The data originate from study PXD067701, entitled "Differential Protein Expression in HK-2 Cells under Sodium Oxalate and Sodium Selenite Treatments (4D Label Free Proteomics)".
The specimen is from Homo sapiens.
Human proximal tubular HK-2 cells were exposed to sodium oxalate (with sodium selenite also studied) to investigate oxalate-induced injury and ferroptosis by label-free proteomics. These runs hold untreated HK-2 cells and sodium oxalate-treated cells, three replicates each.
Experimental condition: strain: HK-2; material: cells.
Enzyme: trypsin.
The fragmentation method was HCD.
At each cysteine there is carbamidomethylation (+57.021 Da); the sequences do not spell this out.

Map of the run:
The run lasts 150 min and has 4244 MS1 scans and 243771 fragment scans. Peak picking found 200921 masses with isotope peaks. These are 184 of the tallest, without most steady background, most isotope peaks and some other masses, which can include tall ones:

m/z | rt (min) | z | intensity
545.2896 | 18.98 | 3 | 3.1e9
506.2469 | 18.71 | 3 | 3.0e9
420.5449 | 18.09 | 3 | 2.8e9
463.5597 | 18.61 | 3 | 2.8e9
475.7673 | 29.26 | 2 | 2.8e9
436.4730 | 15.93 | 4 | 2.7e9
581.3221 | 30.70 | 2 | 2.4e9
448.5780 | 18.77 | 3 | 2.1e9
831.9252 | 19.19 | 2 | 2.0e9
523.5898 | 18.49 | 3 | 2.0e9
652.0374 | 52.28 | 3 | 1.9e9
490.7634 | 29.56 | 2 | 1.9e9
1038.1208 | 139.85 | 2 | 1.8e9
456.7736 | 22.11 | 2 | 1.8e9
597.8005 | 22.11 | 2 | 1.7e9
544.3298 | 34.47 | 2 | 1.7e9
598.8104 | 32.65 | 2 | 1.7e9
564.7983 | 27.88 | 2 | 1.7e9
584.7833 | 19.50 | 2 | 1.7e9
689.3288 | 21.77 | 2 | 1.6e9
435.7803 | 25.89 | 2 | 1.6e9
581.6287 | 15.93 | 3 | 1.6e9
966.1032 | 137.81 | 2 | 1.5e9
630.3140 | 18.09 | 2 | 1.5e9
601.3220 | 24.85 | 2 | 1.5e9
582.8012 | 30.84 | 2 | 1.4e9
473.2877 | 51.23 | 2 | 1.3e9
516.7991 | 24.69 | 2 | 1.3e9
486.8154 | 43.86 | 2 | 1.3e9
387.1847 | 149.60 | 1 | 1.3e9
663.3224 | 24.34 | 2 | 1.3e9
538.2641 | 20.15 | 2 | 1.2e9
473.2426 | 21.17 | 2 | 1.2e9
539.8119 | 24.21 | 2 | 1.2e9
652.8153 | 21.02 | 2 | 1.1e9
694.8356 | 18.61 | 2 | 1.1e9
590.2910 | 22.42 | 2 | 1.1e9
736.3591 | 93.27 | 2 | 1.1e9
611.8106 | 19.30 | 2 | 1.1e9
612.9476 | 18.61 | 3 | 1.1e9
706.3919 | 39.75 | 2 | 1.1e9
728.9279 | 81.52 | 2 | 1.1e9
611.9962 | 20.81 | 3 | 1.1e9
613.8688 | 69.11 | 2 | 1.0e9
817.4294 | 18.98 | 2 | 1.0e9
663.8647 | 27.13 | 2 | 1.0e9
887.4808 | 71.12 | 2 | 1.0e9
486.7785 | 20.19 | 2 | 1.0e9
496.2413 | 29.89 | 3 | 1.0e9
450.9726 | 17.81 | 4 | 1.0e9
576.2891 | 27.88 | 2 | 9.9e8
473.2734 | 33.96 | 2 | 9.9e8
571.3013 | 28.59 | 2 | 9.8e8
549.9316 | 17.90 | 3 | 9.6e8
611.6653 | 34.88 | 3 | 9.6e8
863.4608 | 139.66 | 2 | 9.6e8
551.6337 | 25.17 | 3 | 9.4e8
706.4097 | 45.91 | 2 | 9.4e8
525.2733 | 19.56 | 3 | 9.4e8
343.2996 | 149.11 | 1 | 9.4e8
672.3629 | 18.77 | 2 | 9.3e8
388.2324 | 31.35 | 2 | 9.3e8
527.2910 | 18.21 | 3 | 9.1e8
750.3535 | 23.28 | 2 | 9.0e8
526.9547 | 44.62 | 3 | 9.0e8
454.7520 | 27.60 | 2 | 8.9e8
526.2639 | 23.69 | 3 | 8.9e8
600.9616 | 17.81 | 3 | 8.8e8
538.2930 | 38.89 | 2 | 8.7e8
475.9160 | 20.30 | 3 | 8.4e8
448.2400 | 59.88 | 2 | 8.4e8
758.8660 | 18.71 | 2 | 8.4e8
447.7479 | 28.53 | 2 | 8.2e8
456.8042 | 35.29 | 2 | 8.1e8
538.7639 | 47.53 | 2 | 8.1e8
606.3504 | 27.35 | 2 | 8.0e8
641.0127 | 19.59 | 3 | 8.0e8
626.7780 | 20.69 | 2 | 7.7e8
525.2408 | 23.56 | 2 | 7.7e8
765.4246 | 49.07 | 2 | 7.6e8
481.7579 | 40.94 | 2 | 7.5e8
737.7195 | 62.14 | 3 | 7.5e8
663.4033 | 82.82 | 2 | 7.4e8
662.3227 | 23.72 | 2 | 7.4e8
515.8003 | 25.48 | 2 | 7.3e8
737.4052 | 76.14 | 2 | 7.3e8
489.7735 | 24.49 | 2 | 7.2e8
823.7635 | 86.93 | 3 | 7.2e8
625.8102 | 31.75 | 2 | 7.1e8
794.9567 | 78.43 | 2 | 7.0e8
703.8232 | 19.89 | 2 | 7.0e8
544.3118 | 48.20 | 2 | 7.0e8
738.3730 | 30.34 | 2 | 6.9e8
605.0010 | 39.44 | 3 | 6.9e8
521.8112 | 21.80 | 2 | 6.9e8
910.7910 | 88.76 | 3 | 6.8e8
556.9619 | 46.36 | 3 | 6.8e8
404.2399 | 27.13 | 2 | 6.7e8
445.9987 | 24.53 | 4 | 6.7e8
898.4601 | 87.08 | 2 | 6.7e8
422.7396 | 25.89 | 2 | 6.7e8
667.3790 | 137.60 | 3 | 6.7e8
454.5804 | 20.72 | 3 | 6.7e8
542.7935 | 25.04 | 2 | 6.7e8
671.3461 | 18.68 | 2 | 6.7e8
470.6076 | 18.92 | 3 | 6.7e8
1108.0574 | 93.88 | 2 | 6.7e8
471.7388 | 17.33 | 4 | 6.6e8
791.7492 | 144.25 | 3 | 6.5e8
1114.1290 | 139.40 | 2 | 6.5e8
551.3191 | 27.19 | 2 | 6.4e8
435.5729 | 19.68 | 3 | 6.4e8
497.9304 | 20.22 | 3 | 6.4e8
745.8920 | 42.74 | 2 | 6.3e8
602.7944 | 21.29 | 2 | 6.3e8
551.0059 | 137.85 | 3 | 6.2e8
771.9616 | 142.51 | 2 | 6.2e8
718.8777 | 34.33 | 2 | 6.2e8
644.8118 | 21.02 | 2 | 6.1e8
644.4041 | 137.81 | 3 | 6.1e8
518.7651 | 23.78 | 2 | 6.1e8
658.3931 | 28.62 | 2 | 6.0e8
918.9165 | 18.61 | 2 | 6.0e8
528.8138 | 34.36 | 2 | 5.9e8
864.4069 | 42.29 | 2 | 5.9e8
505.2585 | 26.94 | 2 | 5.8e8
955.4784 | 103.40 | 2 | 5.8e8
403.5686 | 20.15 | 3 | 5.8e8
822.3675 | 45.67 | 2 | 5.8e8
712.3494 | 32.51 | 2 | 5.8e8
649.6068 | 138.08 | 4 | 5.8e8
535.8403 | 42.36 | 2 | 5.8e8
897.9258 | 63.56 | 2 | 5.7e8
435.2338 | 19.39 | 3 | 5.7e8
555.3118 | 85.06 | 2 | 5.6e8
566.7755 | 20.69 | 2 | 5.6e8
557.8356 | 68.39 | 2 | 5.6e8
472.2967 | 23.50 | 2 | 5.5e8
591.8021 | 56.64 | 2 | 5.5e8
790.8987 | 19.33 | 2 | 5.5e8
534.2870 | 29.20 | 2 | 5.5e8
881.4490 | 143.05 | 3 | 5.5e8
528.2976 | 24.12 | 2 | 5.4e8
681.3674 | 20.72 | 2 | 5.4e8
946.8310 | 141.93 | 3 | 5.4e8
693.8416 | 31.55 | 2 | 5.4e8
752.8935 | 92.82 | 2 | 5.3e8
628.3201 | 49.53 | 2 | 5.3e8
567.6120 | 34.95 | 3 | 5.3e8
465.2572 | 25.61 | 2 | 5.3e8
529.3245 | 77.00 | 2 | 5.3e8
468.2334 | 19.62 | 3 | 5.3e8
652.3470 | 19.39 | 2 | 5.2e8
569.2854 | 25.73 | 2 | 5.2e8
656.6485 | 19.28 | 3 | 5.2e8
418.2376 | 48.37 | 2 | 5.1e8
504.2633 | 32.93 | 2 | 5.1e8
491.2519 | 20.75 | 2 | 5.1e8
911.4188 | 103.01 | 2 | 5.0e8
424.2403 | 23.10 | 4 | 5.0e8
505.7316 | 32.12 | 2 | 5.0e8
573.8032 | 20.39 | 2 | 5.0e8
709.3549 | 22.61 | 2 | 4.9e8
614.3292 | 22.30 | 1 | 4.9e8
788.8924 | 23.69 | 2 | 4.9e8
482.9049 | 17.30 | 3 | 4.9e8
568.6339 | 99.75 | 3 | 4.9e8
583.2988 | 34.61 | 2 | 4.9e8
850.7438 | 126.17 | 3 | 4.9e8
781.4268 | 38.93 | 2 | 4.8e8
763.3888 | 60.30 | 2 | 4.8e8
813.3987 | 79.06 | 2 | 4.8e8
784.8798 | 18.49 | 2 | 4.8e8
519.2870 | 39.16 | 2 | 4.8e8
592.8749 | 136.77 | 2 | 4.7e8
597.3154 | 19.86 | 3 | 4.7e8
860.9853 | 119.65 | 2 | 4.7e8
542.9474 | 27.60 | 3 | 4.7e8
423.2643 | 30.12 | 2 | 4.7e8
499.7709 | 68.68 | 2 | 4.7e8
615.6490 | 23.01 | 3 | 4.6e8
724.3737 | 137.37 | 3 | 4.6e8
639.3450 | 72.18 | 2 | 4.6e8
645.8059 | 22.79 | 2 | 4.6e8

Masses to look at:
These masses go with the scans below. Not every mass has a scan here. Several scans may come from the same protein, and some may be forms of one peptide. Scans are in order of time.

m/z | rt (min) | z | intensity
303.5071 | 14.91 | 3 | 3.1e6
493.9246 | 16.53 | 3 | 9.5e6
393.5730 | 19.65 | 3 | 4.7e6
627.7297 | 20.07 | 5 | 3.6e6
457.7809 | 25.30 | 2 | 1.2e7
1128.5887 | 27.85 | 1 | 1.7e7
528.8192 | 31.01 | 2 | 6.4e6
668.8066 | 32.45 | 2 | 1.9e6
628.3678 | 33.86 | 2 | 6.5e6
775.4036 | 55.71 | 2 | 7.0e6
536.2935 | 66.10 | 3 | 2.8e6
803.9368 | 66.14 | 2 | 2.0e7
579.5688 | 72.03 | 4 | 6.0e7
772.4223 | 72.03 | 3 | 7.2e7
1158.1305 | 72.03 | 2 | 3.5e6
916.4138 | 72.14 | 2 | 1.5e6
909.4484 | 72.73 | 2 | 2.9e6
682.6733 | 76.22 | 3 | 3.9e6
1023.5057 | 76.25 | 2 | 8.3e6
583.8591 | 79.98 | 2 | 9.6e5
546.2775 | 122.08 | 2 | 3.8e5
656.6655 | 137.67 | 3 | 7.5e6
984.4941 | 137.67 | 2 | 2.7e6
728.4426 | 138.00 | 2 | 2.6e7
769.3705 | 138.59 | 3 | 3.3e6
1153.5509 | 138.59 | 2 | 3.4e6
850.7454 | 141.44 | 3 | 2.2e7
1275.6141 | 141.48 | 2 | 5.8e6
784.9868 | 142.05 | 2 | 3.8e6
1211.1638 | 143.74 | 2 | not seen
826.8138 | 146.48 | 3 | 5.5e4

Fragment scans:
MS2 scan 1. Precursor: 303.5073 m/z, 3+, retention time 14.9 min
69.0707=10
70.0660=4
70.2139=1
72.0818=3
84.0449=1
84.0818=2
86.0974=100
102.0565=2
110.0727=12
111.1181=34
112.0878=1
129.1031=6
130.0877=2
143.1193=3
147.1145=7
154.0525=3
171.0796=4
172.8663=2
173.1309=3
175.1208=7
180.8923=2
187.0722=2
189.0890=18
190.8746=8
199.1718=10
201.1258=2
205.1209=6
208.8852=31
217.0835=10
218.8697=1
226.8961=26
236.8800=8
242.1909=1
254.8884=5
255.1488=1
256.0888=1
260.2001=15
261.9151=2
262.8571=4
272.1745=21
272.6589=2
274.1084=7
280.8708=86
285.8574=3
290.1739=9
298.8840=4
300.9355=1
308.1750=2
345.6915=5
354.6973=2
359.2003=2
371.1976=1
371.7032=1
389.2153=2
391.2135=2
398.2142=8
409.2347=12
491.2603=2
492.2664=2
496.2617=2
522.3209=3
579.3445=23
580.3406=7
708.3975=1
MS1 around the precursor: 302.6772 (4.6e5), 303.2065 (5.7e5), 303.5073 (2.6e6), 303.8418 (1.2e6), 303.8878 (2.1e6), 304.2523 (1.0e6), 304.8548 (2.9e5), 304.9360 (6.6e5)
Identified fragments:
| m/z | ion |
|---|---|
| 86.0974 | imm(L/I) |
| 579.3445 | y5 |
| 272.1745 | y2 |
| 409.2347 | y3 |
| 110.0727 | imm(H) |
| 290.1739 | y5++ |
| 398.2142 | y7++ |
| 175.1208 | y1 |
| 274.1084 | int SEG |
| 205.1209 | y3++ |
| 345.6915 | y6-H2O++ |
| 70.0660 | imm(P) |
| 173.1309 | a2 |
| 522.3209 | y4 |
| 354.6973 | y6++ |
| 308.1750 | int GLH |
| 201.1258 | b2 |
| 102.0565 | imm(E) |
| 255.1488 | y2-NH3 |
| 84.0449 | imm(E-H2O) |
| 112.0878 | imm(R-NH3) |
First choice: ISEGLHPR, very strong, 99%
Protein: T-complex protein 1 subunit zeta (CCT6A, P40227) (or a close relative)

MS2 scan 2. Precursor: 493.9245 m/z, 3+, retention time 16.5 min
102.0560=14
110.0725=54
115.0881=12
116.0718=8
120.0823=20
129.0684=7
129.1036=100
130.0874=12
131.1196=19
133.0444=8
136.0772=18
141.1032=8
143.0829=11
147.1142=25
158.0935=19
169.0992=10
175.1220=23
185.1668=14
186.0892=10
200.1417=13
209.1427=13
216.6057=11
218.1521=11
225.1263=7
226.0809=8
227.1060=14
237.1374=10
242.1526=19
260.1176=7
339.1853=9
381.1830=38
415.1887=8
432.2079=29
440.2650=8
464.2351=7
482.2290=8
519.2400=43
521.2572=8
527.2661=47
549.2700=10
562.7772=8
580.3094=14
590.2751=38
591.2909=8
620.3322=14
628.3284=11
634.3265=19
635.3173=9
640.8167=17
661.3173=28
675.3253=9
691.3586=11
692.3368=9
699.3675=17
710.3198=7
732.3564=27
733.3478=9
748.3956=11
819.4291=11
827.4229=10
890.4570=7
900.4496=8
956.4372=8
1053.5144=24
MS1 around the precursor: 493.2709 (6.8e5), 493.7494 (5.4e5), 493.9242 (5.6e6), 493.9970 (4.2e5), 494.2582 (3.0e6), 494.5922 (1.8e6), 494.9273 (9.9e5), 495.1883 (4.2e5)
Identified fragments:
| m/z | ion |
|---|---|
| 519.2400 | y4 |
| 590.2751 | y5 |
| 381.1830 | int PPAD |
| 432.2079 | y3 |
| 661.3173 | y6 |
| 732.3564 | y7 |
| 175.1220 | y1 |
| 158.0935 | y1-NH3 |
| 640.8167 | y13++ |
| 580.3094 | b6 |
| 200.1417 | b2 |
| 748.3956 | b8 |
| 216.6057 | y3++ |
| 819.4291 | b9 |
| 549.2700 | int PPADPA |
| 339.1853 | b7++ |
| 133.0444 | imm(C(cam)) |
| 900.4496 | y9 |
| 890.4570 | b10 |
| 260.1176 | y4++ |
First choice: AKPPADPAAAASPCR, very strong, 99%
Protein: Egl nine homolog 1 (EGLN1, Q9GZT9)

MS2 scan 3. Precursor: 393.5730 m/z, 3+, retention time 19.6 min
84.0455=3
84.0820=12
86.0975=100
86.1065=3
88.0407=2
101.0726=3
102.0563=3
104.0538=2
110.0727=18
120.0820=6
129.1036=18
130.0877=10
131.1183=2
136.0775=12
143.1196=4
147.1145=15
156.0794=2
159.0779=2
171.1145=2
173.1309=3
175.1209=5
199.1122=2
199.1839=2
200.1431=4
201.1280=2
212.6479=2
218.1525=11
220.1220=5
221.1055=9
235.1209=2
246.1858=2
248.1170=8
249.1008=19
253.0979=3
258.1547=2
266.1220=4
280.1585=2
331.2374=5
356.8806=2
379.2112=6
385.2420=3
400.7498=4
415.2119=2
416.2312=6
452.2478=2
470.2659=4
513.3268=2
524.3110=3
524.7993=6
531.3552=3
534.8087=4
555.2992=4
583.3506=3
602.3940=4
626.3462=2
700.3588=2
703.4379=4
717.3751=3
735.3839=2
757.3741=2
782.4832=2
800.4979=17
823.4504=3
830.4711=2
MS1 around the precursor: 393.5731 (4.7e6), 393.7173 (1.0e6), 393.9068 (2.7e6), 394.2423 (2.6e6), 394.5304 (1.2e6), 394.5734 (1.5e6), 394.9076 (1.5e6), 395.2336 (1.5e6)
Identified fragments:
| m/z | ion |
|---|---|
| 86.0975 | imm(L/I) |
| 110.0727 | imm(H) |
| 129.1036 | y1-H2O |
| 800.4979 | y8 |
| 147.1145 | y1 |
| 84.0820 | imm(K-NH3) |
| 218.1525 | y2 |
| 130.0877 | y1-NH3 |
| 416.2312 | b8-NH3++ |
| 524.7993 | y10-NH3++ |
| 379.2112 | b3 |
| 331.2374 | y3 |
| 400.7498 | y8++ |
| 602.3940 | y6 |
| 703.4379 | y7 |
| 470.2659 | int PTASL |
| 200.1431 | y2-H2O |
| 84.0455 | imm(Q-NH3) |
| 524.3110 | y10-H2O++ |
| 717.3751 | b7-H2O |
| 583.3506 | int PTASLI |
| 531.3552 | y5 |
| 101.0726 | imm(Q) |
| 235.1209 | int HP |
| 201.1280 | y2-NH3 |
| 280.1585 | b5-H2O++ |
| 782.4832 | y8-H2O |
| 830.4711 | b8-H2O |
| 735.3839 | b7 |
| 159.0779 | int AS |
First choice: IQHPTASLIAK, very strong, 99%
Protein: T-complex protein 1 subunit zeta (CCT6A, P40227) (or a close relative)

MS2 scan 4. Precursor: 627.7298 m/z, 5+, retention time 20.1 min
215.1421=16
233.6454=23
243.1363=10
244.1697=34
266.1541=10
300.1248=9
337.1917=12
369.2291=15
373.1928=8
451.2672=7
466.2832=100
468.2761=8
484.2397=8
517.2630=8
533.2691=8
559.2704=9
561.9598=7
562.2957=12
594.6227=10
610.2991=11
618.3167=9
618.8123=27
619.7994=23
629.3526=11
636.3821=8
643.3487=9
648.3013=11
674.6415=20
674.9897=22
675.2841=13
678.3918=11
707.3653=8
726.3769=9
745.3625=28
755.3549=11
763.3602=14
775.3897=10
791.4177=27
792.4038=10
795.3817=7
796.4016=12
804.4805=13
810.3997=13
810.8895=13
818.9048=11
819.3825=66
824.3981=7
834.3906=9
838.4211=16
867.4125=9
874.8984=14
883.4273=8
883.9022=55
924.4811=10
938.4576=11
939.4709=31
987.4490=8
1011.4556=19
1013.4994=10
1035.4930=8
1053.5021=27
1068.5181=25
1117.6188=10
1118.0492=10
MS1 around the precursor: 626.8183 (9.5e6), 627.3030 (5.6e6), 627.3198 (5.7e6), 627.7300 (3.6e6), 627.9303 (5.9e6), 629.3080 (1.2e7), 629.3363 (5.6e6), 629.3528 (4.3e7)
Identified fragments:
| m/z | ion |
|---|---|
| 466.2832 | y4 |
| 745.3625 | b23+++ |
| 233.6454 | y4++ |
| 369.2291 | y3 |
| 804.4805 | y8 |
| 337.1917 | int APPA |
| 266.1541 | int PAP |
| 373.1928 | b3 |
| 707.3653 | y22+++ |
| 636.3821 | y6 |
| 451.2672 | y9++ |
First choice: LVCQGSEGALGHGVGPHQHSGPAPPAAVPPPR, weak, 60%
Protein: Egl nine homolog 1 (EGLN1, Q9GZT9), if the peptide is right

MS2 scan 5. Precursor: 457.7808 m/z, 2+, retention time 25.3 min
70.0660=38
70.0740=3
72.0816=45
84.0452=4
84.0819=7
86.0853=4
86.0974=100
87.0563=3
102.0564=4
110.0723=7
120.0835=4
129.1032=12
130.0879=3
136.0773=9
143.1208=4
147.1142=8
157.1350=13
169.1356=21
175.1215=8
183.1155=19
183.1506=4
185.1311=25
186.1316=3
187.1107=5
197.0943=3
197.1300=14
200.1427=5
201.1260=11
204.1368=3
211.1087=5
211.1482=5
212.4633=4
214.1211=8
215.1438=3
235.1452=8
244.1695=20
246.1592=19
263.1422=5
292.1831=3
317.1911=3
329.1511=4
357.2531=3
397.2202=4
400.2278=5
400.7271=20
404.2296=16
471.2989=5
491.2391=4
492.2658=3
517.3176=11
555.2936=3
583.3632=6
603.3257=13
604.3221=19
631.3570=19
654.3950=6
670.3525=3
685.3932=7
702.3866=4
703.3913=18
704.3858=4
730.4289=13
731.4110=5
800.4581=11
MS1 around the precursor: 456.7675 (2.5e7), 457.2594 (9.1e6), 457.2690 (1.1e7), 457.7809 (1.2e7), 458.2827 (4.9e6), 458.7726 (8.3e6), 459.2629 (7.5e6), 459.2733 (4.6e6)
Identified fragments:
| m/z | ion |
|---|---|
| 86.0974 | imm(L/I) |
| 72.0816 | imm(V) |
| 185.1311 | b2 |
| 246.1592 | y2 |
| 631.3570 | y6 |
| 404.2296 | y4 |
| 730.4289 | y7 |
| 157.1350 | a2 |
| 517.3176 | y5 |
| 175.1215 | y1 |
| 87.0563 | imm(N) |
| 317.1911 | y3 |
First choice: LAVNISAAR, very strong, 99%
Protein: T-complex protein 1 subunit zeta (CCT6A, P40227)

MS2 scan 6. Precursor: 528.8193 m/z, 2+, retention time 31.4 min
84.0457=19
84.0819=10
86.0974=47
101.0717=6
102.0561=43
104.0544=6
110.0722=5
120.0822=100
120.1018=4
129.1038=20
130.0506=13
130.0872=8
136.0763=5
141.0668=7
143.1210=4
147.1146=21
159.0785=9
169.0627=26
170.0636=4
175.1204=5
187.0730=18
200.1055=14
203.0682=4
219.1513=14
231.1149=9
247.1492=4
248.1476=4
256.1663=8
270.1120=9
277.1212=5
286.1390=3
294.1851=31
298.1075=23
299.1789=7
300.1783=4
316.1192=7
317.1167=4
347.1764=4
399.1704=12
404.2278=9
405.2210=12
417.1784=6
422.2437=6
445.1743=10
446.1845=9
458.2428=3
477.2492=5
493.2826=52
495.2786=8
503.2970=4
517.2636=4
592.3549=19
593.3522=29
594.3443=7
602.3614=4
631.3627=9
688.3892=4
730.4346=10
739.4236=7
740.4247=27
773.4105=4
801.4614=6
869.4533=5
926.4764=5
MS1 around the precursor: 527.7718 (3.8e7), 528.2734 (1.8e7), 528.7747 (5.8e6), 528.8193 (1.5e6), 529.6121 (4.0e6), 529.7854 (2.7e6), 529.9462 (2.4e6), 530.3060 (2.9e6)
Relative to scan 5, the neutral mass is about 142.08 Da heavier. The peaks in common include that scan's y1, y4, y6 and y7.
Identified fragments:
| m/z | ion |
|---|---|
| 86.0974 | imm(L/I) |
| 740.4247 | b8 |
| 730.4346 | y7 |
| 631.3627 | y6 |
| 404.2278 | y4 |
| 256.1663 | b3 |
| 801.4614 | y8 |
| 175.1204 | y1 |
First choice: AALAVNISAAR, moderate, 65%
Protein: T-complex protein 1 subunit zeta (CCT6A, P40227), if the peptide is right

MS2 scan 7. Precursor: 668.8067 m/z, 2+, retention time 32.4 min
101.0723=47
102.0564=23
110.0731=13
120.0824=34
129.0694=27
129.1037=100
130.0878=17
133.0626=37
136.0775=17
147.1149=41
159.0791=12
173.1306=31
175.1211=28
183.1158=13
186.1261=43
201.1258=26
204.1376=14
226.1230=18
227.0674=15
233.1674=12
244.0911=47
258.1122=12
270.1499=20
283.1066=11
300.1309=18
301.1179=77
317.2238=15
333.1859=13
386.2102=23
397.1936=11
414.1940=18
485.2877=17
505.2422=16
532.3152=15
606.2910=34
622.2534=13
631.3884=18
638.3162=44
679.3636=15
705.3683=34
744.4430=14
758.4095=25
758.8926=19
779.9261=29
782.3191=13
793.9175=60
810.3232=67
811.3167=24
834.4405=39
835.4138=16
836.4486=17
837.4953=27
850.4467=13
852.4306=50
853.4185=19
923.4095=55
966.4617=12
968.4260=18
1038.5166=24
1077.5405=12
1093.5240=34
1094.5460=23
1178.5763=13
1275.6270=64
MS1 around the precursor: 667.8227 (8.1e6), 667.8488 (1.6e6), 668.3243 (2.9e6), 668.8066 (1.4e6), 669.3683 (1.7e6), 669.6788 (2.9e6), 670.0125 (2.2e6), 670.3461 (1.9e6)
Identified fragments:
| m/z | ion |
|---|---|
| 129.1037 | y1-H2O |
| 301.1179 | b3 |
| 810.3232 | y7 |
| 923.4095 | y8 |
| 101.0723 | imm(Q) |
| 244.0911 | b2 |
| 147.1149 | y1 |
| 1093.5240 | y10 |
| 102.0564 | imm(E) |
| 130.0878 | y1-NH3 |
| 227.0674 | b2-NH3 |
| 333.1859 | y3 |
| 622.2534 | y5 |
| 283.1066 | b3-H2O |
First choice: DQGLLGMCEGEK, very strong, 99%
Protein: Peptidyl-prolyl cis-trans isomerase FKBP2 (FKBP2, P26885)

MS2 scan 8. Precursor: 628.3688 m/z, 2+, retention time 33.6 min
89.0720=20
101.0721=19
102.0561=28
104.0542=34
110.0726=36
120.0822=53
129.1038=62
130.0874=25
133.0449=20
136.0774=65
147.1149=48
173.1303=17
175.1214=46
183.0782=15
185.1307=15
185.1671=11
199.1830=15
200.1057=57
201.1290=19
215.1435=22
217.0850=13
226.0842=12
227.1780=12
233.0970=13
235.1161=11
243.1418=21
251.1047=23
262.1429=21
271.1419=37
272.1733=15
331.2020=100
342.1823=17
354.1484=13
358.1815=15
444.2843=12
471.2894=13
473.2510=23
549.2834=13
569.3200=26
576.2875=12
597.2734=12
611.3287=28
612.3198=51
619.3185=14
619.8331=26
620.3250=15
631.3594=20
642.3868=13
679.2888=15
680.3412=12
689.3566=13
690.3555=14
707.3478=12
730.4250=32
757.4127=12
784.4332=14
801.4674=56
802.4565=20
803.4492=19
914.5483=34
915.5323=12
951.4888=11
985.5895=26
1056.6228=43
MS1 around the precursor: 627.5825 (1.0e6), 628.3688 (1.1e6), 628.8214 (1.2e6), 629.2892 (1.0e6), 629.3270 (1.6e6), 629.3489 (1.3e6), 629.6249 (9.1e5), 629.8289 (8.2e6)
Relative to scan 5, the neutral mass is about 341.18 Da heavier. Shared peaks include scan 5's y1, y6 and y7.
Identified fragments:
| m/z | ion |
|---|---|
| 200.1057 | b2 |
| 801.4674 | y8 |
| 175.1214 | y1 |
| 1056.6228 | y11 |
| 271.1419 | b3 |
| 914.5483 | y9 |
| 730.4250 | y7 |
| 985.5895 | y10 |
| 243.1418 | a3 |
| 631.3594 | y6 |
| 101.0721 | imm(Q) |
| 342.1823 | b4 |
| 183.0782 | b2-NH3 |
| 784.4332 | y8-NH3 |
First choice: AQAALAVNISAAR, very strong, 99%
Protein: T-complex protein 1 subunit zeta (CCT6A, P40227)

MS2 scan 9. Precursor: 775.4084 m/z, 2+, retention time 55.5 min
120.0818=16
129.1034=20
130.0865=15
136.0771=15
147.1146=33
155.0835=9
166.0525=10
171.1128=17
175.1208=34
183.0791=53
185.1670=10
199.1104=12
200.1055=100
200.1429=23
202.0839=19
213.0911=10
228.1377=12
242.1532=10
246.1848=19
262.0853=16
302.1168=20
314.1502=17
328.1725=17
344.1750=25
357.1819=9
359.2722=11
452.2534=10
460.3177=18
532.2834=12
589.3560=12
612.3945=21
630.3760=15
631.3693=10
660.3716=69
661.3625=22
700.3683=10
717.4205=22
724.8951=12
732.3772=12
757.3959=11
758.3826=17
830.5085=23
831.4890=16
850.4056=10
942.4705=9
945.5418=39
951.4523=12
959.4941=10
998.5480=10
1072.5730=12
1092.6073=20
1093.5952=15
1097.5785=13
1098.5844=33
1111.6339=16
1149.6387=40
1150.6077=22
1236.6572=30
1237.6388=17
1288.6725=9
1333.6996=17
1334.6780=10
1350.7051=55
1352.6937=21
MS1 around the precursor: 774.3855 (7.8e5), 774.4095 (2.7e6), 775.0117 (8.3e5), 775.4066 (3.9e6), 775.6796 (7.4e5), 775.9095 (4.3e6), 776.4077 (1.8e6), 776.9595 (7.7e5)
Identified fragments:
| m/z | ion |
|---|---|
| 200.1055 | b2 |
| 1350.7051 | y12 |
| 183.0791 | b2-NH3 |
| 1149.6387 | y10 |
| 945.5418 | y8 |
| 147.1146 | y1 |
| 1236.6572 | y11 |
| 830.5085 | y7 |
| 717.4205 | y6 |
| 129.1034 | y1-H2O |
| 1092.6073 | y9 |
| 246.1848 | y2 |
| 460.3177 | y4 |
| 314.1502 | b3 |
| 120.0818 | imm(F) |
| 130.0865 | y1-NH3 |
| 589.3560 | y5 |
| 359.2722 | y3 |
| 357.1819 | int DLQ |
First choice: AQNSGFDLQETLVK, very strong, 99%
Protein: T-complex protein 1 subunit zeta (CCT6A, P40227)

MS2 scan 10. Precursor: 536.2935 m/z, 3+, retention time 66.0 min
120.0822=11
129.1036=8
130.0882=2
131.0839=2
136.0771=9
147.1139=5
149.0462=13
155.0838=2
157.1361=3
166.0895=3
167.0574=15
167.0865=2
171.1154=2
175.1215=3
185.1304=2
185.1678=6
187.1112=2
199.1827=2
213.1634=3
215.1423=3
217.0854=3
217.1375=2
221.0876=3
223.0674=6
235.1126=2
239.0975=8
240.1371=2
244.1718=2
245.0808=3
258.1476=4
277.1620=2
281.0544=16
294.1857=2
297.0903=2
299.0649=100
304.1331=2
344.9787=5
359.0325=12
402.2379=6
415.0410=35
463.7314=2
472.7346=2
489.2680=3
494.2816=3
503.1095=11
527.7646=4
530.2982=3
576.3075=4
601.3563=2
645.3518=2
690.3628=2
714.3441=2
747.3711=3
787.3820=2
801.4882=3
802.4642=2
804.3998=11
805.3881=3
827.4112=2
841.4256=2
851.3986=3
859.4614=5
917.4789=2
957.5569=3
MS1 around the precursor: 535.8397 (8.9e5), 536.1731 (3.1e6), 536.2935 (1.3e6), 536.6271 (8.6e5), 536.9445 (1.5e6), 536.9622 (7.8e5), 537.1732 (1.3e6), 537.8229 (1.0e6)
Identified fragments:
| m/z | ion |
|---|---|
| 804.3998 | y9 |
| 136.0771 | imm(Y) |
| 129.1036 | y1-H2O |
| 402.2379 | y4 |
| 147.1139 | y1 |
| 576.3075 | y6 |
| 747.3711 | y8 |
| 530.2982 | b5-H2O |
| 489.2680 | y5 |
| 690.3628 | y7 |
| 130.0882 | y1-NH3 |
| 917.4789 | y10 |
| 787.3820 | y9-NH3 |
| 131.0839 | a2 |
| 304.1331 | b3-H2O |
First choice: ASYLLAALGGNSSPSAK, strong, 90%
Protein: Large ribosomal subunit protein P2 (RPLP2, P05387)

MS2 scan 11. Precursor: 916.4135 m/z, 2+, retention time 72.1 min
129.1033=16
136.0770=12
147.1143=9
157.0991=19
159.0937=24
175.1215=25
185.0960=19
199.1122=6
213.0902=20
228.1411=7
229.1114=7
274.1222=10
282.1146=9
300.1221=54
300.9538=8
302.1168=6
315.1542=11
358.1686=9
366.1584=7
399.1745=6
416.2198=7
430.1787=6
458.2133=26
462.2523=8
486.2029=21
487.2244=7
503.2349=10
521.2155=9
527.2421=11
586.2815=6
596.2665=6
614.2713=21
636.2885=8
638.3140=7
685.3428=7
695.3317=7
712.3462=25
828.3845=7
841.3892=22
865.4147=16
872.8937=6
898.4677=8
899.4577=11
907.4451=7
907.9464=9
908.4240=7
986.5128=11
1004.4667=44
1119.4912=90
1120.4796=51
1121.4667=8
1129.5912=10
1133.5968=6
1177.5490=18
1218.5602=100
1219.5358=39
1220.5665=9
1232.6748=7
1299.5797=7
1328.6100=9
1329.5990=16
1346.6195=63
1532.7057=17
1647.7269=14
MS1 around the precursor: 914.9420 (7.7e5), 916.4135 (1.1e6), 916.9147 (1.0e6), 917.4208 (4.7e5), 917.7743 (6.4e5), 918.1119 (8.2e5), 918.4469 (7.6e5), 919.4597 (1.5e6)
Identified fragments:
| m/z | ion |
|---|---|
| 1218.5602 | y9 |
| 1119.4912 | y8 |
| 1346.6195 | y10 |
| 300.1221 | b3 |
| 1120.4796 | b9 |
| 1004.4667 | y7 |
| 458.2133 | a4 |
| 175.1215 | y1 |
| 712.3462 | y5 |
| 159.0937 | imm(W) |
| 841.3892 | y6 |
| 614.2713 | b5 |
| 486.2029 | b4 |
| 213.0902 | int PD |
| 157.0991 | a2 |
| 185.0960 | b2 |
| 1532.7057 | y11 |
| 1329.5990 | y10-NH3 |
| 1647.7269 | y12 |
| 136.0770 | imm(Y) |
| 274.1222 | int DW-CO |
| 282.1146 | b3-H2O |
| 1328.6100 | y10-H2O |
| 462.2523 | y3 |
| 695.3317 | b6-H2O |
| 399.1745 | int PDW |
| 430.1787 | int DWQ |
| 302.1168 | int DW |
| 872.8937 | y13++ |
First choice: SPDWQVDYESYTWR, very strong, 99%
Protein: Elongation factor 1-gamma (EEF1G, P26641)

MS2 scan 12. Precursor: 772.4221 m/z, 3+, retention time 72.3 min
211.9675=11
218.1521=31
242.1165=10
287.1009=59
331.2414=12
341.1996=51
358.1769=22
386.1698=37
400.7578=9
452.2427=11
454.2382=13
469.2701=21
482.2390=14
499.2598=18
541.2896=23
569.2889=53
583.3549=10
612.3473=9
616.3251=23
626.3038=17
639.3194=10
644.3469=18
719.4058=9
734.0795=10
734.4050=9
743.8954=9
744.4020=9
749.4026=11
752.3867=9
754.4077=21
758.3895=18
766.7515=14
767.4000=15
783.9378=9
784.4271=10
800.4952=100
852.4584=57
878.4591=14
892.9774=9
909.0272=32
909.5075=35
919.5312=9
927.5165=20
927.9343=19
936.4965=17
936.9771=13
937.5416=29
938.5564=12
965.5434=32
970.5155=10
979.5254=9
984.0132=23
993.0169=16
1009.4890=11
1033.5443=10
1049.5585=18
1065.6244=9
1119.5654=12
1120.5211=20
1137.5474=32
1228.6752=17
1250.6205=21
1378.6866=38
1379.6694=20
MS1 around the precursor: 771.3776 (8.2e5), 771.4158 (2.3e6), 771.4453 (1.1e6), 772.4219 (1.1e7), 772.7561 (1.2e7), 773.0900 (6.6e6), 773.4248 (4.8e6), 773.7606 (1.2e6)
Against scan 3, the neutral mass is about 1136.55 Da heavier. Shared peaks include that scan's y2, y3, y8 and y8++.
Identified fragments:
| m/z | ion |
|---|---|
| 800.4952 | y8 |
| 287.1009 | b3 |
| 852.4584 | y15++ |
| 569.2889 | b10++ |
| 1378.6866 | b12 |
| 386.1698 | b4 |
| 1137.5474 | b10 |
| 965.5434 | y17++ |
| 218.1521 | y2 |
| 937.5416 | y9 |
| 984.0132 | b18-H2O++ |
| 358.1769 | a4 |
| 469.2701 | y9++ |
| 1250.6205 | b11 |
| 1120.5211 | b10-NH3 |
| 927.9343 | b17-NH3++ |
| 499.2598 | b5 |
| 758.3895 | b13++ |
| 1049.5585 | b19++ |
| 993.0169 | b18++ |
| 482.2390 | b5-NH3 |
| 766.7515 | p-NH3+++ |
| 878.4591 | b8 |
| 331.2414 | y3 |
| 749.4026 | b7 |
| 1009.4890 | b9 |
| 583.3549 | int PTASLI |
| 734.0795 | y20+++ |
| 400.7578 | y8++ |
| 783.9378 | y14++ |
| 1065.6244 | y10 |
| 919.5312 | y9-H2O |
| 612.3473 | b6 |
| 719.4058 | y13++ |
First choice: DGNVLLHEMQIQHPTASLIAK, very strong, 99%
Protein: T-complex protein 1 subunit zeta (CCT6A, P40227)

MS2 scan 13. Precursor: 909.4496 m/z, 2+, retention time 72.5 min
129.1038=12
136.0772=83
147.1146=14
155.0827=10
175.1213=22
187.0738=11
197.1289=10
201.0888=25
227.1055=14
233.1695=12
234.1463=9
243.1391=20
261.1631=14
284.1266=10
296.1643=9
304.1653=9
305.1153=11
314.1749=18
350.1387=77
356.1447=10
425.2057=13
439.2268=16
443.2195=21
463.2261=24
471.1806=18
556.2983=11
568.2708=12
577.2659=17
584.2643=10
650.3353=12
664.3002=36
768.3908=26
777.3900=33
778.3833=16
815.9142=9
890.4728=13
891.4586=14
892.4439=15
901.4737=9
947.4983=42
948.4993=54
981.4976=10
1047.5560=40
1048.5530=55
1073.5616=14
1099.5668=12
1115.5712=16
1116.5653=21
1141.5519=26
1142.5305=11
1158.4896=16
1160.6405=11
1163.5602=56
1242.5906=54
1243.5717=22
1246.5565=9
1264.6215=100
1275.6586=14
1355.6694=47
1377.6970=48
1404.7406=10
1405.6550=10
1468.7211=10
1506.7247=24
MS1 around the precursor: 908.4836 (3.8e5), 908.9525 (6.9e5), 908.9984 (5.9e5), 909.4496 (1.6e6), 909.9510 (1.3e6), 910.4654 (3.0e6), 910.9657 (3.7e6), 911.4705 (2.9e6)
Identified fragments:
| m/z | ion |
|---|---|
| 136.0772 | imm(Y) |
| 350.1387 | b3 |
| 1242.5906 | y10 |
| 1355.6694 | y11 |
| 768.3908 | y6 |
| 1141.5519 | y9 |
| 463.2261 | b4 |
| 439.2268 | y3 |
| 147.1146 | y1 |
| 129.1038 | y1-H2O |
| 568.2708 | y4 |
| 187.0738 | b2 |
| 981.4976 | y8 |
First choice: DAYILTCNVSLEYEK, very strong, 99%
Protein: T-complex protein 1 subunit zeta (CCT6A, P40227)

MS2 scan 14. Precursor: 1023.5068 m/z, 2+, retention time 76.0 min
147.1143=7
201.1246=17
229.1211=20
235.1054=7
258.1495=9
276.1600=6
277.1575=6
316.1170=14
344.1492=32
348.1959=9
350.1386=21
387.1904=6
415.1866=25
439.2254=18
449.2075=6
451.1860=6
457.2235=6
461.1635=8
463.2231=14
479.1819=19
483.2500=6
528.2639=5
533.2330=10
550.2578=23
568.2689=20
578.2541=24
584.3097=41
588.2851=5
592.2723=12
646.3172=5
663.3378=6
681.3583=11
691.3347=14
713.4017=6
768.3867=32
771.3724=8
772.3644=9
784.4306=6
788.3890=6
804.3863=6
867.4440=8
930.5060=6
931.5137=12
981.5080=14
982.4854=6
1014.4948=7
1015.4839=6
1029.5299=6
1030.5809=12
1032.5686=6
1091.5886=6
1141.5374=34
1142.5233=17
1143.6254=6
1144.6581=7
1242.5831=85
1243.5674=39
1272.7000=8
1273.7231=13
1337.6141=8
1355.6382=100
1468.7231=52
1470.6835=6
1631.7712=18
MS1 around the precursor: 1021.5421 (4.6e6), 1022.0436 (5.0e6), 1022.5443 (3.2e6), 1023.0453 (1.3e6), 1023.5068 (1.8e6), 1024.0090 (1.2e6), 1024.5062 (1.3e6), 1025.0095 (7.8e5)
Compared with scan 13, the neutral mass is about 228.11 Da heavier. The peaks in common include scan 13's y1, y3, y4, y6, y8, y9 and y10. Moved by the same mass: scan 13's b2 to 415.1866 (b4 here), b3 to 578.2541 (b5 here), b4 to 691.3347 (b6 here).
Identified fragments:
| m/z | ion |
|---|---|
| 1242.5831 | y10 |
| 1468.7231 | y12 |
| 1141.5374 | y9 |
| 344.1492 | b3 |
| 768.3867 | y6 |
| 415.1866 | b4 |
| 578.2541 | b5 |
| 550.2578 | y4-H2O |
| 350.1386 | int DAY |
| 229.1211 | b2 |
| 568.2689 | y4 |
| 479.1819 | int EDAY |
| 439.2254 | y3 |
| 201.1246 | a2 |
| 981.5080 | y8 |
| 691.3347 | b6 |
| 463.2231 | int DAYI |
| 316.1170 | int EDA |
| 681.3583 | y5 |
| 348.1959 | int AYI |
| 258.1495 | y2-H2O |
| 867.4440 | y7 |
| 1014.4948 | p-H2O++ |
| 147.1143 | y1 |
| 387.1904 | a4 |
| 276.1600 | y2 |
| 663.3378 | y5-H2O |
| 277.1575 | int YI |
First choice: VEDAYILTCNVSLEYEK, very strong, 99%
Protein: T-complex protein 1 subunit zeta (CCT6A, P40227)

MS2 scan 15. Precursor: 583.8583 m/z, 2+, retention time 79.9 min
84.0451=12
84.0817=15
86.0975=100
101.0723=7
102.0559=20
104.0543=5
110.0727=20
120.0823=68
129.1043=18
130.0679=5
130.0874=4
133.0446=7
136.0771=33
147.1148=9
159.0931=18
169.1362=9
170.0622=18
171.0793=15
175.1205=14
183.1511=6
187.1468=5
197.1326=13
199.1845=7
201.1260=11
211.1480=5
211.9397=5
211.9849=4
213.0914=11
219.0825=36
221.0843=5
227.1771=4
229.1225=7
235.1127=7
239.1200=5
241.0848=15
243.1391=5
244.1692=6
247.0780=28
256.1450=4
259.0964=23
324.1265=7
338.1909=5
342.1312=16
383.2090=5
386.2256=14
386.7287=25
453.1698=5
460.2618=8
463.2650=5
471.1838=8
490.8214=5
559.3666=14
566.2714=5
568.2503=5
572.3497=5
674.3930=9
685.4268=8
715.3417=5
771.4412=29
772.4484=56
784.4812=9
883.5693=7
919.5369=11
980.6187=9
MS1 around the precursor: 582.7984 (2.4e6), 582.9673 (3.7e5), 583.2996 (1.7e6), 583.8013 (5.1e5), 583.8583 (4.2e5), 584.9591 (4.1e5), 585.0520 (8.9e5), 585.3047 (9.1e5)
Identified fragments:
| m/z | ion |
|---|---|
| 86.0975 | imm(L/I) |
| 159.0931 | imm(W) |
| 129.1043 | y1-H2O |
| 84.0817 | imm(K-NH3) |
| 147.1148 | y1 |
| 980.6187 | y9 |
| 784.4812 | y7 |
| 685.4268 | y6 |
| 883.5693 | y8 |
| 244.1692 | y2 |
| 383.2090 | b3 |
| 572.3497 | y5 |
| 490.8214 | y9++ |
| 256.1450 | a2 |
| 130.0874 | y1-NH3 |
First choice: WPVVLITNPK, very strong, 99%
Protein: Transmembrane protein 62 (TMEM62, Q0P6H9)

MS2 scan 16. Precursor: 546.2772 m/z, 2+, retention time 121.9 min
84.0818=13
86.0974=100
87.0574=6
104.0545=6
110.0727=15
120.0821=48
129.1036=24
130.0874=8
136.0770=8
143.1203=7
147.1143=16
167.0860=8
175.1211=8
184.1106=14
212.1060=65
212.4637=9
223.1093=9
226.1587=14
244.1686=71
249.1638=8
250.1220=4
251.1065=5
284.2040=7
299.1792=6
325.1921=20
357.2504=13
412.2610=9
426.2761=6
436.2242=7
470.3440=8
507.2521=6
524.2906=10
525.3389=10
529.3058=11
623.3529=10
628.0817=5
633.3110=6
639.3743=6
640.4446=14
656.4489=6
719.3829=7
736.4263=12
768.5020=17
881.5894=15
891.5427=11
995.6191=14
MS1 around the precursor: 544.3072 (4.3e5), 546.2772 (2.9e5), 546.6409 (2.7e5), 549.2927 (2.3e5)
Identified fragments: no ion series assigned
First choice: unidentified

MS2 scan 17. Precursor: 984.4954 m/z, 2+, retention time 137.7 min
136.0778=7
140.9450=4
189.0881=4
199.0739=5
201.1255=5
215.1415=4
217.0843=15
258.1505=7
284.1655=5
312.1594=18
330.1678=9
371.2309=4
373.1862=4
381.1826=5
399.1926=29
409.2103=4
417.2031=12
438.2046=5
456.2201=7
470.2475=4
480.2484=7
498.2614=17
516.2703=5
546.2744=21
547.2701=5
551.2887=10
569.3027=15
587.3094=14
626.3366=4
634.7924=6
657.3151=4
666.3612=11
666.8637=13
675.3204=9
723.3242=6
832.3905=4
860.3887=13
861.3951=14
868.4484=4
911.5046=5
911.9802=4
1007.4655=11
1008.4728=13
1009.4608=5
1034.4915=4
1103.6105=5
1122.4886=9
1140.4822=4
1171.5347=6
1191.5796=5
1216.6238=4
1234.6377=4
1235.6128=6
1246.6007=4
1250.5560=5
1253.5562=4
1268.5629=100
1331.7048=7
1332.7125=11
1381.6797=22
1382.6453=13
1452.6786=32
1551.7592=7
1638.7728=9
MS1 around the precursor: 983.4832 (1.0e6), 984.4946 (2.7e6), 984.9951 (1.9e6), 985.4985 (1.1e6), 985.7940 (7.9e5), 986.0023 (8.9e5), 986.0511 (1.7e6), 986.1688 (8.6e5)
Identified fragments:
| m/z | ion |
|---|---|
| 1268.5629 | y9 |
| 1452.6786 | y11 |
| 399.1926 | b4-H2O |
| 1381.6797 | y10 |
| 546.2744 | y4 |
| 312.1594 | b3-H2O |
| 498.2614 | b5-H2O |
| 217.0843 | b2 |
| 569.3027 | b6-H2O |
| 861.3951 | y6 |
| 587.3094 | b6 |
| 1008.4728 | y7 |
| 417.2031 | b4 |
| 675.3204 | y5 |
| 1638.7728 | y13 |
| 330.1678 | b3 |
| 136.0778 | imm(Y) |
| 1551.7592 | y12 |
| 634.7924 | y9++ |
| 1171.5347 | y8 |
| 723.3242 | int PYFWE |
| 199.0739 | b2-H2O |
| 201.1255 | int LS |
| 516.2703 | b5 |
| 1250.5560 | y9-H2O |
| 371.2309 | int LSVA |
| 409.2103 | y3 |
| 657.3151 | y5-H2O |
| 215.1415 | int TL |
| 189.0881 | a2 |
First choice: DTLSVALPYFWEHFDK, very strong, 99%
Protein: Elongation factor 1-gamma (EEF1G, P26641)

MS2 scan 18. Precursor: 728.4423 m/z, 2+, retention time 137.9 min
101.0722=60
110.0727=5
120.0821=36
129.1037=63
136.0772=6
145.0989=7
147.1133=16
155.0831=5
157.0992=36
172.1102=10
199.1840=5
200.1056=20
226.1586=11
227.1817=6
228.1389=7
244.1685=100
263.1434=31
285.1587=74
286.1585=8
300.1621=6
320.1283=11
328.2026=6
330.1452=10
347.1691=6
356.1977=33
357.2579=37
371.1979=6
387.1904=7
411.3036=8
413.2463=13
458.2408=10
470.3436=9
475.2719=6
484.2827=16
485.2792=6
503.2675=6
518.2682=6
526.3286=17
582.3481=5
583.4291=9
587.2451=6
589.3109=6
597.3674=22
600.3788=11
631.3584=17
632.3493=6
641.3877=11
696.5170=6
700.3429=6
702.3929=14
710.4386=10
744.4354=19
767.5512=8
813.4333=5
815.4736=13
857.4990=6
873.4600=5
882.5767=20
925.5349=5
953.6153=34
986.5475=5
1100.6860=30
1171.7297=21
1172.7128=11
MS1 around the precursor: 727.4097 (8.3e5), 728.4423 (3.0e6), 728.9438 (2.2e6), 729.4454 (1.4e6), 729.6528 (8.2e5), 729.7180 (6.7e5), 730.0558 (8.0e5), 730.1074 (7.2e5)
Identified fragments:
| m/z | ion |
|---|---|
| 244.1685 | y2 |
| 285.1587 | b3 |
| 129.1037 | a2 |
| 101.0722 | imm(Q) |
| 357.2579 | y3 |
| 157.0992 | b2 |
| 120.0821 | imm(F) |
| 953.6153 | y9 |
| 356.1977 | b4 |
| 1100.6860 | y10 |
| 1171.7297 | y11 |
| 882.5767 | y8 |
| 200.1056 | int QA |
| 147.1133 | y1 |
| 413.2463 | int DALL |
| 226.1586 | y2-H2O |
| 641.3877 | y12-H2O++ |
| 172.1102 | int QA-CO |
| 583.4291 | y5 |
| 470.3436 | y4 |
| 411.3036 | int ALLI |
| 767.5512 | y7 |
| 228.1389 | int VQ |
| 503.2675 | b5 |
| 475.2719 | a5 |
| 696.5170 | y6 |
| 328.2026 | a4 |
| 371.1979 | int ADAL |
| 873.4600 | b9 |
| 986.5475 | b10 |
First choice: GVQAFADALLIIPK, very strong, 99%
Protein: T-complex protein 1 subunit zeta (CCT6A, P40227) (or a close relative)

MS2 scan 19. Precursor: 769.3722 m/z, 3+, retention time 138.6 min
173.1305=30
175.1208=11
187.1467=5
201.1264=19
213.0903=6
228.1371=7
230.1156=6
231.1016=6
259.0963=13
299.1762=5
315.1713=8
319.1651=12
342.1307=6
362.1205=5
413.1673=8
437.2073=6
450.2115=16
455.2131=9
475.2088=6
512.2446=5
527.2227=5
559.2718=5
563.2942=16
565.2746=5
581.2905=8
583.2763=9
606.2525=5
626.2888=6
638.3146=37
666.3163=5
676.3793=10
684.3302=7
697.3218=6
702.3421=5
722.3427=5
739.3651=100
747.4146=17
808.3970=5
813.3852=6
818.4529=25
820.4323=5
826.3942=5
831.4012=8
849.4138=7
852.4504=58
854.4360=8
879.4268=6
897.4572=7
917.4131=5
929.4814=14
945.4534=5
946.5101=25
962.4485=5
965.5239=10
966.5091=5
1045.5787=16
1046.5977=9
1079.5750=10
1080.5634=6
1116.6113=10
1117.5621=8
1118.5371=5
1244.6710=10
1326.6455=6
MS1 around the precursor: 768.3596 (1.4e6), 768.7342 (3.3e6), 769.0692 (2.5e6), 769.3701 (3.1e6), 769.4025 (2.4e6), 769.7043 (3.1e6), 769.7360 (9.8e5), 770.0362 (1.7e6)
Identified fragments:
| m/z | ion |
|---|---|
| 739.3651 | y6 |
| 852.4504 | y7 |
| 638.3146 | y5 |
| 259.0963 | b2 |
| 175.1208 | y1 |
| 965.5239 | y8 |
| 1079.5750 | y9 |
| 583.2763 | b5-H2O |
| 455.2131 | b4-H2O |
| 831.4012 | b7-H2O |
| 581.2905 | y4 |
| 228.1371 | int NL |
| 684.3302 | b6-H2O |
| 849.4138 | b7 |
| 230.1156 | int TQ |
| 1326.6455 | y11 |
| 231.1016 | a2 |
| 962.4485 | b8-H2O |
| 702.3421 | b6 |
| 722.3427 | y6-NH3 |
First choice: EELTQTFMSCNLITGMFQR, very strong, 99%
Protein: Elongation factor 1-gamma (EEF1G, P26641)

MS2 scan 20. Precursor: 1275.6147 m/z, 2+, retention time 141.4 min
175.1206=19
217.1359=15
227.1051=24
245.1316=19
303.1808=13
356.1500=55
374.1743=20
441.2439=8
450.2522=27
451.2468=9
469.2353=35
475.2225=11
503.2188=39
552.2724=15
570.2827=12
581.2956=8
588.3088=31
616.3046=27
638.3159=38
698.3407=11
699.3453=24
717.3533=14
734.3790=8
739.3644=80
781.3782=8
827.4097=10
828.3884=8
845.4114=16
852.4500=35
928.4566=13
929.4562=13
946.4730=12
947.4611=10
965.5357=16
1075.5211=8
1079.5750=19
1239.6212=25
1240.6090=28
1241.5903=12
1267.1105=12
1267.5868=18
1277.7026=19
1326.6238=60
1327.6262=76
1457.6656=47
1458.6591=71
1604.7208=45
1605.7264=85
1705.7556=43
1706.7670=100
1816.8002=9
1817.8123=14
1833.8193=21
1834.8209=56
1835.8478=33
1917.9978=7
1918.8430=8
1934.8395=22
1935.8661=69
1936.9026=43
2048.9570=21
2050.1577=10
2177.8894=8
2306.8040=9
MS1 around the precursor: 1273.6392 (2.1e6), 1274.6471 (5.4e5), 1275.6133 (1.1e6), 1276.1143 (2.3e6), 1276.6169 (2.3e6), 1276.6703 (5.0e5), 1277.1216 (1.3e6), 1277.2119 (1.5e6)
Against scan 19, the neutral mass is about 244.12 Da heavier. The peaks in common include scan 19's y1, y4, y5, y6, y7, y8 and y9. Shifted by that mass: that scan's b2 to 503.2188 (b4 here), b6 to 946.4730 (b8 here).
Identified fragments:
| m/z | ion |
|---|---|
| 739.3644 | y6 |
| 356.1500 | int PEE |
| 503.2188 | b4 |
| 638.3159 | y5 |
| 469.2353 | int PEEL |
| 852.4500 | y7 |
| 588.3088 | a5 |
| 450.2522 | y3 |
| 616.3046 | b5 |
| 1239.6212 | y10 |
| 699.3453 | b6-H2O |
| 227.1051 | int PE |
| 374.1743 | b3 |
| 1079.5750 | y9 |
| 245.1316 | b2 |
| 175.1206 | y1 |
| 965.5357 | y8 |
| 845.4114 | b7 |
| 217.1359 | a2 |
| 717.3533 | b6 |
| 929.4562 | b8-H2O iso1 |
| 928.4566 | b8-H2O |
| 303.1808 | y2 |
| 1267.1105 | p-NH3++ |
| 946.4730 | b8 |
| 570.2827 | int PEELT |
| 698.3407 | int PEELTQ |
| 475.2225 | a4 |
| 827.4097 | b7-H2O |
| 1075.5211 | b9-H2O |
| 828.3884 | b7-NH3 |
| 581.2956 | y4 |
First choice: FPEELTQTFMSCNLITGMFQR, very strong, 99%
Protein: Elongation factor 1-gamma (EEF1G, P26641)

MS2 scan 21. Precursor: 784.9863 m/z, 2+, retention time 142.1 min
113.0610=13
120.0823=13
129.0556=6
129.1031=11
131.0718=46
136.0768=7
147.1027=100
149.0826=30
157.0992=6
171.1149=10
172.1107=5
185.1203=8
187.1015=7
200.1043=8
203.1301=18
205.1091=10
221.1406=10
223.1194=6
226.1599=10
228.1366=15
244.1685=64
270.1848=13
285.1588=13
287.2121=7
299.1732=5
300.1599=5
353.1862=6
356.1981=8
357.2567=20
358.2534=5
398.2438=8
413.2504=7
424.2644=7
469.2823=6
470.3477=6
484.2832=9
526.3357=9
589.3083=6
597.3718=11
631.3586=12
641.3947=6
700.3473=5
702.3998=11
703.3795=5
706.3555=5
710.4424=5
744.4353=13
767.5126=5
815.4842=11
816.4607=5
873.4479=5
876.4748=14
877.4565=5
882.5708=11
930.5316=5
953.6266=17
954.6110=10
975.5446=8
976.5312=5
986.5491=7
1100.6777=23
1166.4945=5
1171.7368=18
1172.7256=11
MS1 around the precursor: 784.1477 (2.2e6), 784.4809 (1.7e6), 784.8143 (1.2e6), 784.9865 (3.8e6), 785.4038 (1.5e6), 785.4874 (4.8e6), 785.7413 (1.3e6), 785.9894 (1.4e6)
Against scan 18, this peptide measures about 113.09 Da heavier. Recurring here: that scan's y2, y3, y4, y8, y9, y10 and y11. Shifted by that mass: that scan's b2 to 270.1848 (b3 here), b3 to 398.2438 (b4 here), b4 to 469.2823 (b5 here), b9 to 986.5491 (b10 here).
Identified fragments:
| m/z | ion |
|---|---|
| 244.1685 | y2 |
| 1100.6777 | y10 |
| 357.2567 | y3 |
| 1171.7368 | y11 |
| 953.6266 | y9 |
| 285.1588 | int GVQ |
| 270.1848 | b3 |
| 120.0823 | imm(F) |
| 129.1031 | y1-H2O |
| 882.5708 | y8 |
| 226.1599 | y2-H2O |
| 171.1149 | b2 |
| 356.1981 | int GVQA |
| 398.2438 | b4 |
| 986.5491 | b10 |
| 469.2823 | b5 |
| 641.3947 | y12-H2O++ |
| 470.3477 | y4 |
| 300.1599 | int DAL |
| 299.1732 | int VQA |
| 873.4479 | b9 |
First choice: LGVQAFADALLIIPK, very strong, 99%
Protein: T-complex protein 1 subunit zeta (CCT6A, P40227) (or a close relative)

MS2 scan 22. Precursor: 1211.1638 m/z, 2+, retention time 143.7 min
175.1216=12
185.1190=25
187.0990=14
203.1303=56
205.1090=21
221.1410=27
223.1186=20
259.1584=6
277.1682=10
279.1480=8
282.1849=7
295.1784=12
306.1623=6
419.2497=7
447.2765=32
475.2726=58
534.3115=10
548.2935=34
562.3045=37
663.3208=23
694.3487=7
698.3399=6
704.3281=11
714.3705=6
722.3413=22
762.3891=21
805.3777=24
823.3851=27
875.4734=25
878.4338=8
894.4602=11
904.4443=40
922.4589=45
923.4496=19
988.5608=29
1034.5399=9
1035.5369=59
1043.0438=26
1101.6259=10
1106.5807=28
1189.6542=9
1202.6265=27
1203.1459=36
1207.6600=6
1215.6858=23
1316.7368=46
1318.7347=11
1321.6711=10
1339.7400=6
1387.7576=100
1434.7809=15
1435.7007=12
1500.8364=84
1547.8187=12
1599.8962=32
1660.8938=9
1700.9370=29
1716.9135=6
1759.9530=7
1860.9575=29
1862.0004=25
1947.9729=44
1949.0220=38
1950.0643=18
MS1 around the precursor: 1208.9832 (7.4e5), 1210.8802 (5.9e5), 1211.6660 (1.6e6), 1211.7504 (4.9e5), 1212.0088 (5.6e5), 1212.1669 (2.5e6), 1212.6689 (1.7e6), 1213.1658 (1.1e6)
Identified fragments:
| m/z | ion |
|---|---|
| 1387.7576 | y12 |
| 1500.8364 | y13 |
| 475.2726 | b4-NH3 |
| 1316.7368 | y11 |
| 904.4443 | b8-NH3 |
| 562.3045 | b5-NH3 |
| 548.2935 | y4 |
| 1599.8962 | y14 |
| 988.5608 | y8 |
| 1202.6265 | p-NH3++ |
| 875.4734 | y7 |
| 805.3777 | b7-NH3 |
| 663.3208 | y5 |
| 1215.6858 | y10 |
| 722.3413 | b6-NH3 |
| 762.3891 | y6 |
| 175.1216 | y1 |
| 1101.6259 | y9 |
| 1034.5399 | b9 |
| 419.2497 | y3 |
| 306.1623 | y2 |
First choice: QLLHSCT(-h2o)VIATNILLVDEIMR, moderate, 65% / QLLHS(-h2o)CTVIATNILLVDEIMR, very weak, 20%
The site of the modification is ambiguous.
Protein: T-complex protein 1 subunit zeta (CCT6A, P40227) (or a close relative)

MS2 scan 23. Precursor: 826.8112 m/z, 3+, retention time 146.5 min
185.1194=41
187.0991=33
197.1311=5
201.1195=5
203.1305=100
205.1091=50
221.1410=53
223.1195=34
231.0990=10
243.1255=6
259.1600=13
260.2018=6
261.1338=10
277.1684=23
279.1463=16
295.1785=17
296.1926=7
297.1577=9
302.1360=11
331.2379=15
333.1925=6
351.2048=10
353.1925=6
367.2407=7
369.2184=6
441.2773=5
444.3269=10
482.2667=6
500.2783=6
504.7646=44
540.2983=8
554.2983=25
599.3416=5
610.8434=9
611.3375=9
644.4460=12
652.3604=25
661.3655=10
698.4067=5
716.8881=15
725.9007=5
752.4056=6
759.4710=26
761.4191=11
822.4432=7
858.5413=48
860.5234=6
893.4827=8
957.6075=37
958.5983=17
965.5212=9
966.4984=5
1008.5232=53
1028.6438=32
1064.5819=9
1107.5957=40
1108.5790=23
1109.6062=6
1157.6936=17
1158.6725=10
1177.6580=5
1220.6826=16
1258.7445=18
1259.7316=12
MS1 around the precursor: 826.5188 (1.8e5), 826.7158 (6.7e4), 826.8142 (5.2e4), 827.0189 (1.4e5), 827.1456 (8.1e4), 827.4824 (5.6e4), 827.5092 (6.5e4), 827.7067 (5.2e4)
Identified fragments:
| m/z | ion |
|---|---|
| 1008.5232 | b9 |
| 858.5413 | y8 |
| 504.7646 | b9++ |
| 1107.5957 | b10 |
| 957.6075 | y9 |
| 1028.6438 | y10 |
| 759.4710 | y7 |
| 652.3604 | b12-H2O++ |
| 554.2983 | b10++ |
| 1258.7445 | y12 |
| 1157.6936 | y11 |
| 1220.6826 | b11 |
| 716.8881 | b13-H2O++ |
| 331.2379 | y3 |
| 644.4460 | y6 |
| 761.4191 | b14++ |
| 302.1360 | int TEA |
| 444.3269 | y4 |
| 231.0990 | int TE |
| 661.3655 | b12++ |
| 610.8434 | b11++ |
| 893.4827 | b8 |
| 822.4432 | b7 |
| 260.2018 | y2 |
| 752.4056 | b14-H2O++ |
| 725.9007 | b13++ |
First choice: TK(carb)VHAELADVLTEAVVDSILAIK, weak, 50% / (carb)-TKVHAELADVLTEAVVDSILAIK, very weak, 5%
The site of the modification is ambiguous.
Protein: T-complex protein 1 subunit zeta (CCT6A, P40227), if the peptide is right

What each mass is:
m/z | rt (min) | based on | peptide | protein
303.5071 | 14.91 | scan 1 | ISEGLHPR | CCT6A (or a close relative)
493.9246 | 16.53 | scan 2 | AKPPADPAAAASPCR | EGLN1
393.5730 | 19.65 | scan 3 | IQHPTASLIAK | CCT6A (or a close relative)
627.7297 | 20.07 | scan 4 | LVCQGSEGALGHGVGPHQHSGPAPPAAVPPPR (uncertain) | EGLN1, if the peptide is right
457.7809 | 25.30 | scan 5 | LAVNISAAR | CCT6A
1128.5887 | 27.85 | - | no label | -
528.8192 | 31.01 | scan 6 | AALAVNISAAR (uncertain) | CCT6A, if the peptide is right
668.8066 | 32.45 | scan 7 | DQGLLGMCEGEK | FKBP2
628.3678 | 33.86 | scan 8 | AQAALAVNISAAR | CCT6A
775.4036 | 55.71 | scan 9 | AQNSGFDLQETLVK | CCT6A
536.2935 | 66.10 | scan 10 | ASYLLAALGGNSSPSAK | RPLP2
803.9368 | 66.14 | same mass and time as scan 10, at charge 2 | ASYLLAALGGNSSPSAK | RPLP2
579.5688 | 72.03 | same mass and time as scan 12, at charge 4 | DGNVLLHEMQIQHPTASLIAK | CCT6A
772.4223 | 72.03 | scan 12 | DGNVLLHEMQIQHPTASLIAK | CCT6A
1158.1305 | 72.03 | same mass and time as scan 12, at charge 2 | DGNVLLHEMQIQHPTASLIAK | CCT6A
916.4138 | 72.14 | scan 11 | SPDWQVDYESYTWR | EEF1G
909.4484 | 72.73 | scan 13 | DAYILTCNVSLEYEK | CCT6A
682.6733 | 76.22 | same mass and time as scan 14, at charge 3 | VEDAYILTCNVSLEYEK | CCT6A
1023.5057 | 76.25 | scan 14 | VEDAYILTCNVSLEYEK | CCT6A
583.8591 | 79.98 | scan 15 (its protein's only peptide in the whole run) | WPVVLITNPK | TMEM62 (rests on one peptide)
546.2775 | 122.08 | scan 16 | no label | -
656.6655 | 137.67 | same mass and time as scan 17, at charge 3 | DTLSVALPYFWEHFDK | EEF1G
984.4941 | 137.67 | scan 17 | DTLSVALPYFWEHFDK | EEF1G
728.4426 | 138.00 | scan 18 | GVQAFADALLIIPK | CCT6A (or a close relative)
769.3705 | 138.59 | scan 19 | EELTQTFMSCNLITGMFQR | EEF1G
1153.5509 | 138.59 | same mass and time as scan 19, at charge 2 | EELTQTFMSCNLITGMFQR | EEF1G
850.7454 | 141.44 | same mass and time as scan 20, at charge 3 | FPEELTQTFMSCNLITGMFQR | EEF1G
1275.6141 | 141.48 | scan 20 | FPEELTQTFMSCNLITGMFQR | EEF1G
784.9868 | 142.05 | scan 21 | LGVQAFADALLIIPK | CCT6A (or a close relative)
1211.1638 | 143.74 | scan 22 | QLLHSCT(-h2o)VIATNILLVDEIMR (site uncertain) | CCT6A (or a close relative)
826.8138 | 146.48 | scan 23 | TK(carb)VHAELADVLTEAVVDSILAIK (uncertain) | CCT6A, if the peptide is right

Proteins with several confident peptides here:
- Scans 1, 3, 5, 8, 9, 12, 13, 14, 18, 21 and 22: 11 peptides of T-complex protein 1 subunit zeta (CCT6A, P40227). These scans cover residues 16-28, 59-79, 110-117, 225-241, 435-449, 452-465 and 503-523 of its 531 residues. 5 of the peptides could also come from a close relative. Scans 6 and 23 may belong here too.
- Scans 11, 17, 19 and 20: 4 peptides of Elongation factor 1-gamma (EEF1G, P26641). These scans cover residues 301-316, 328-348 and 387-400 of its 437 residues.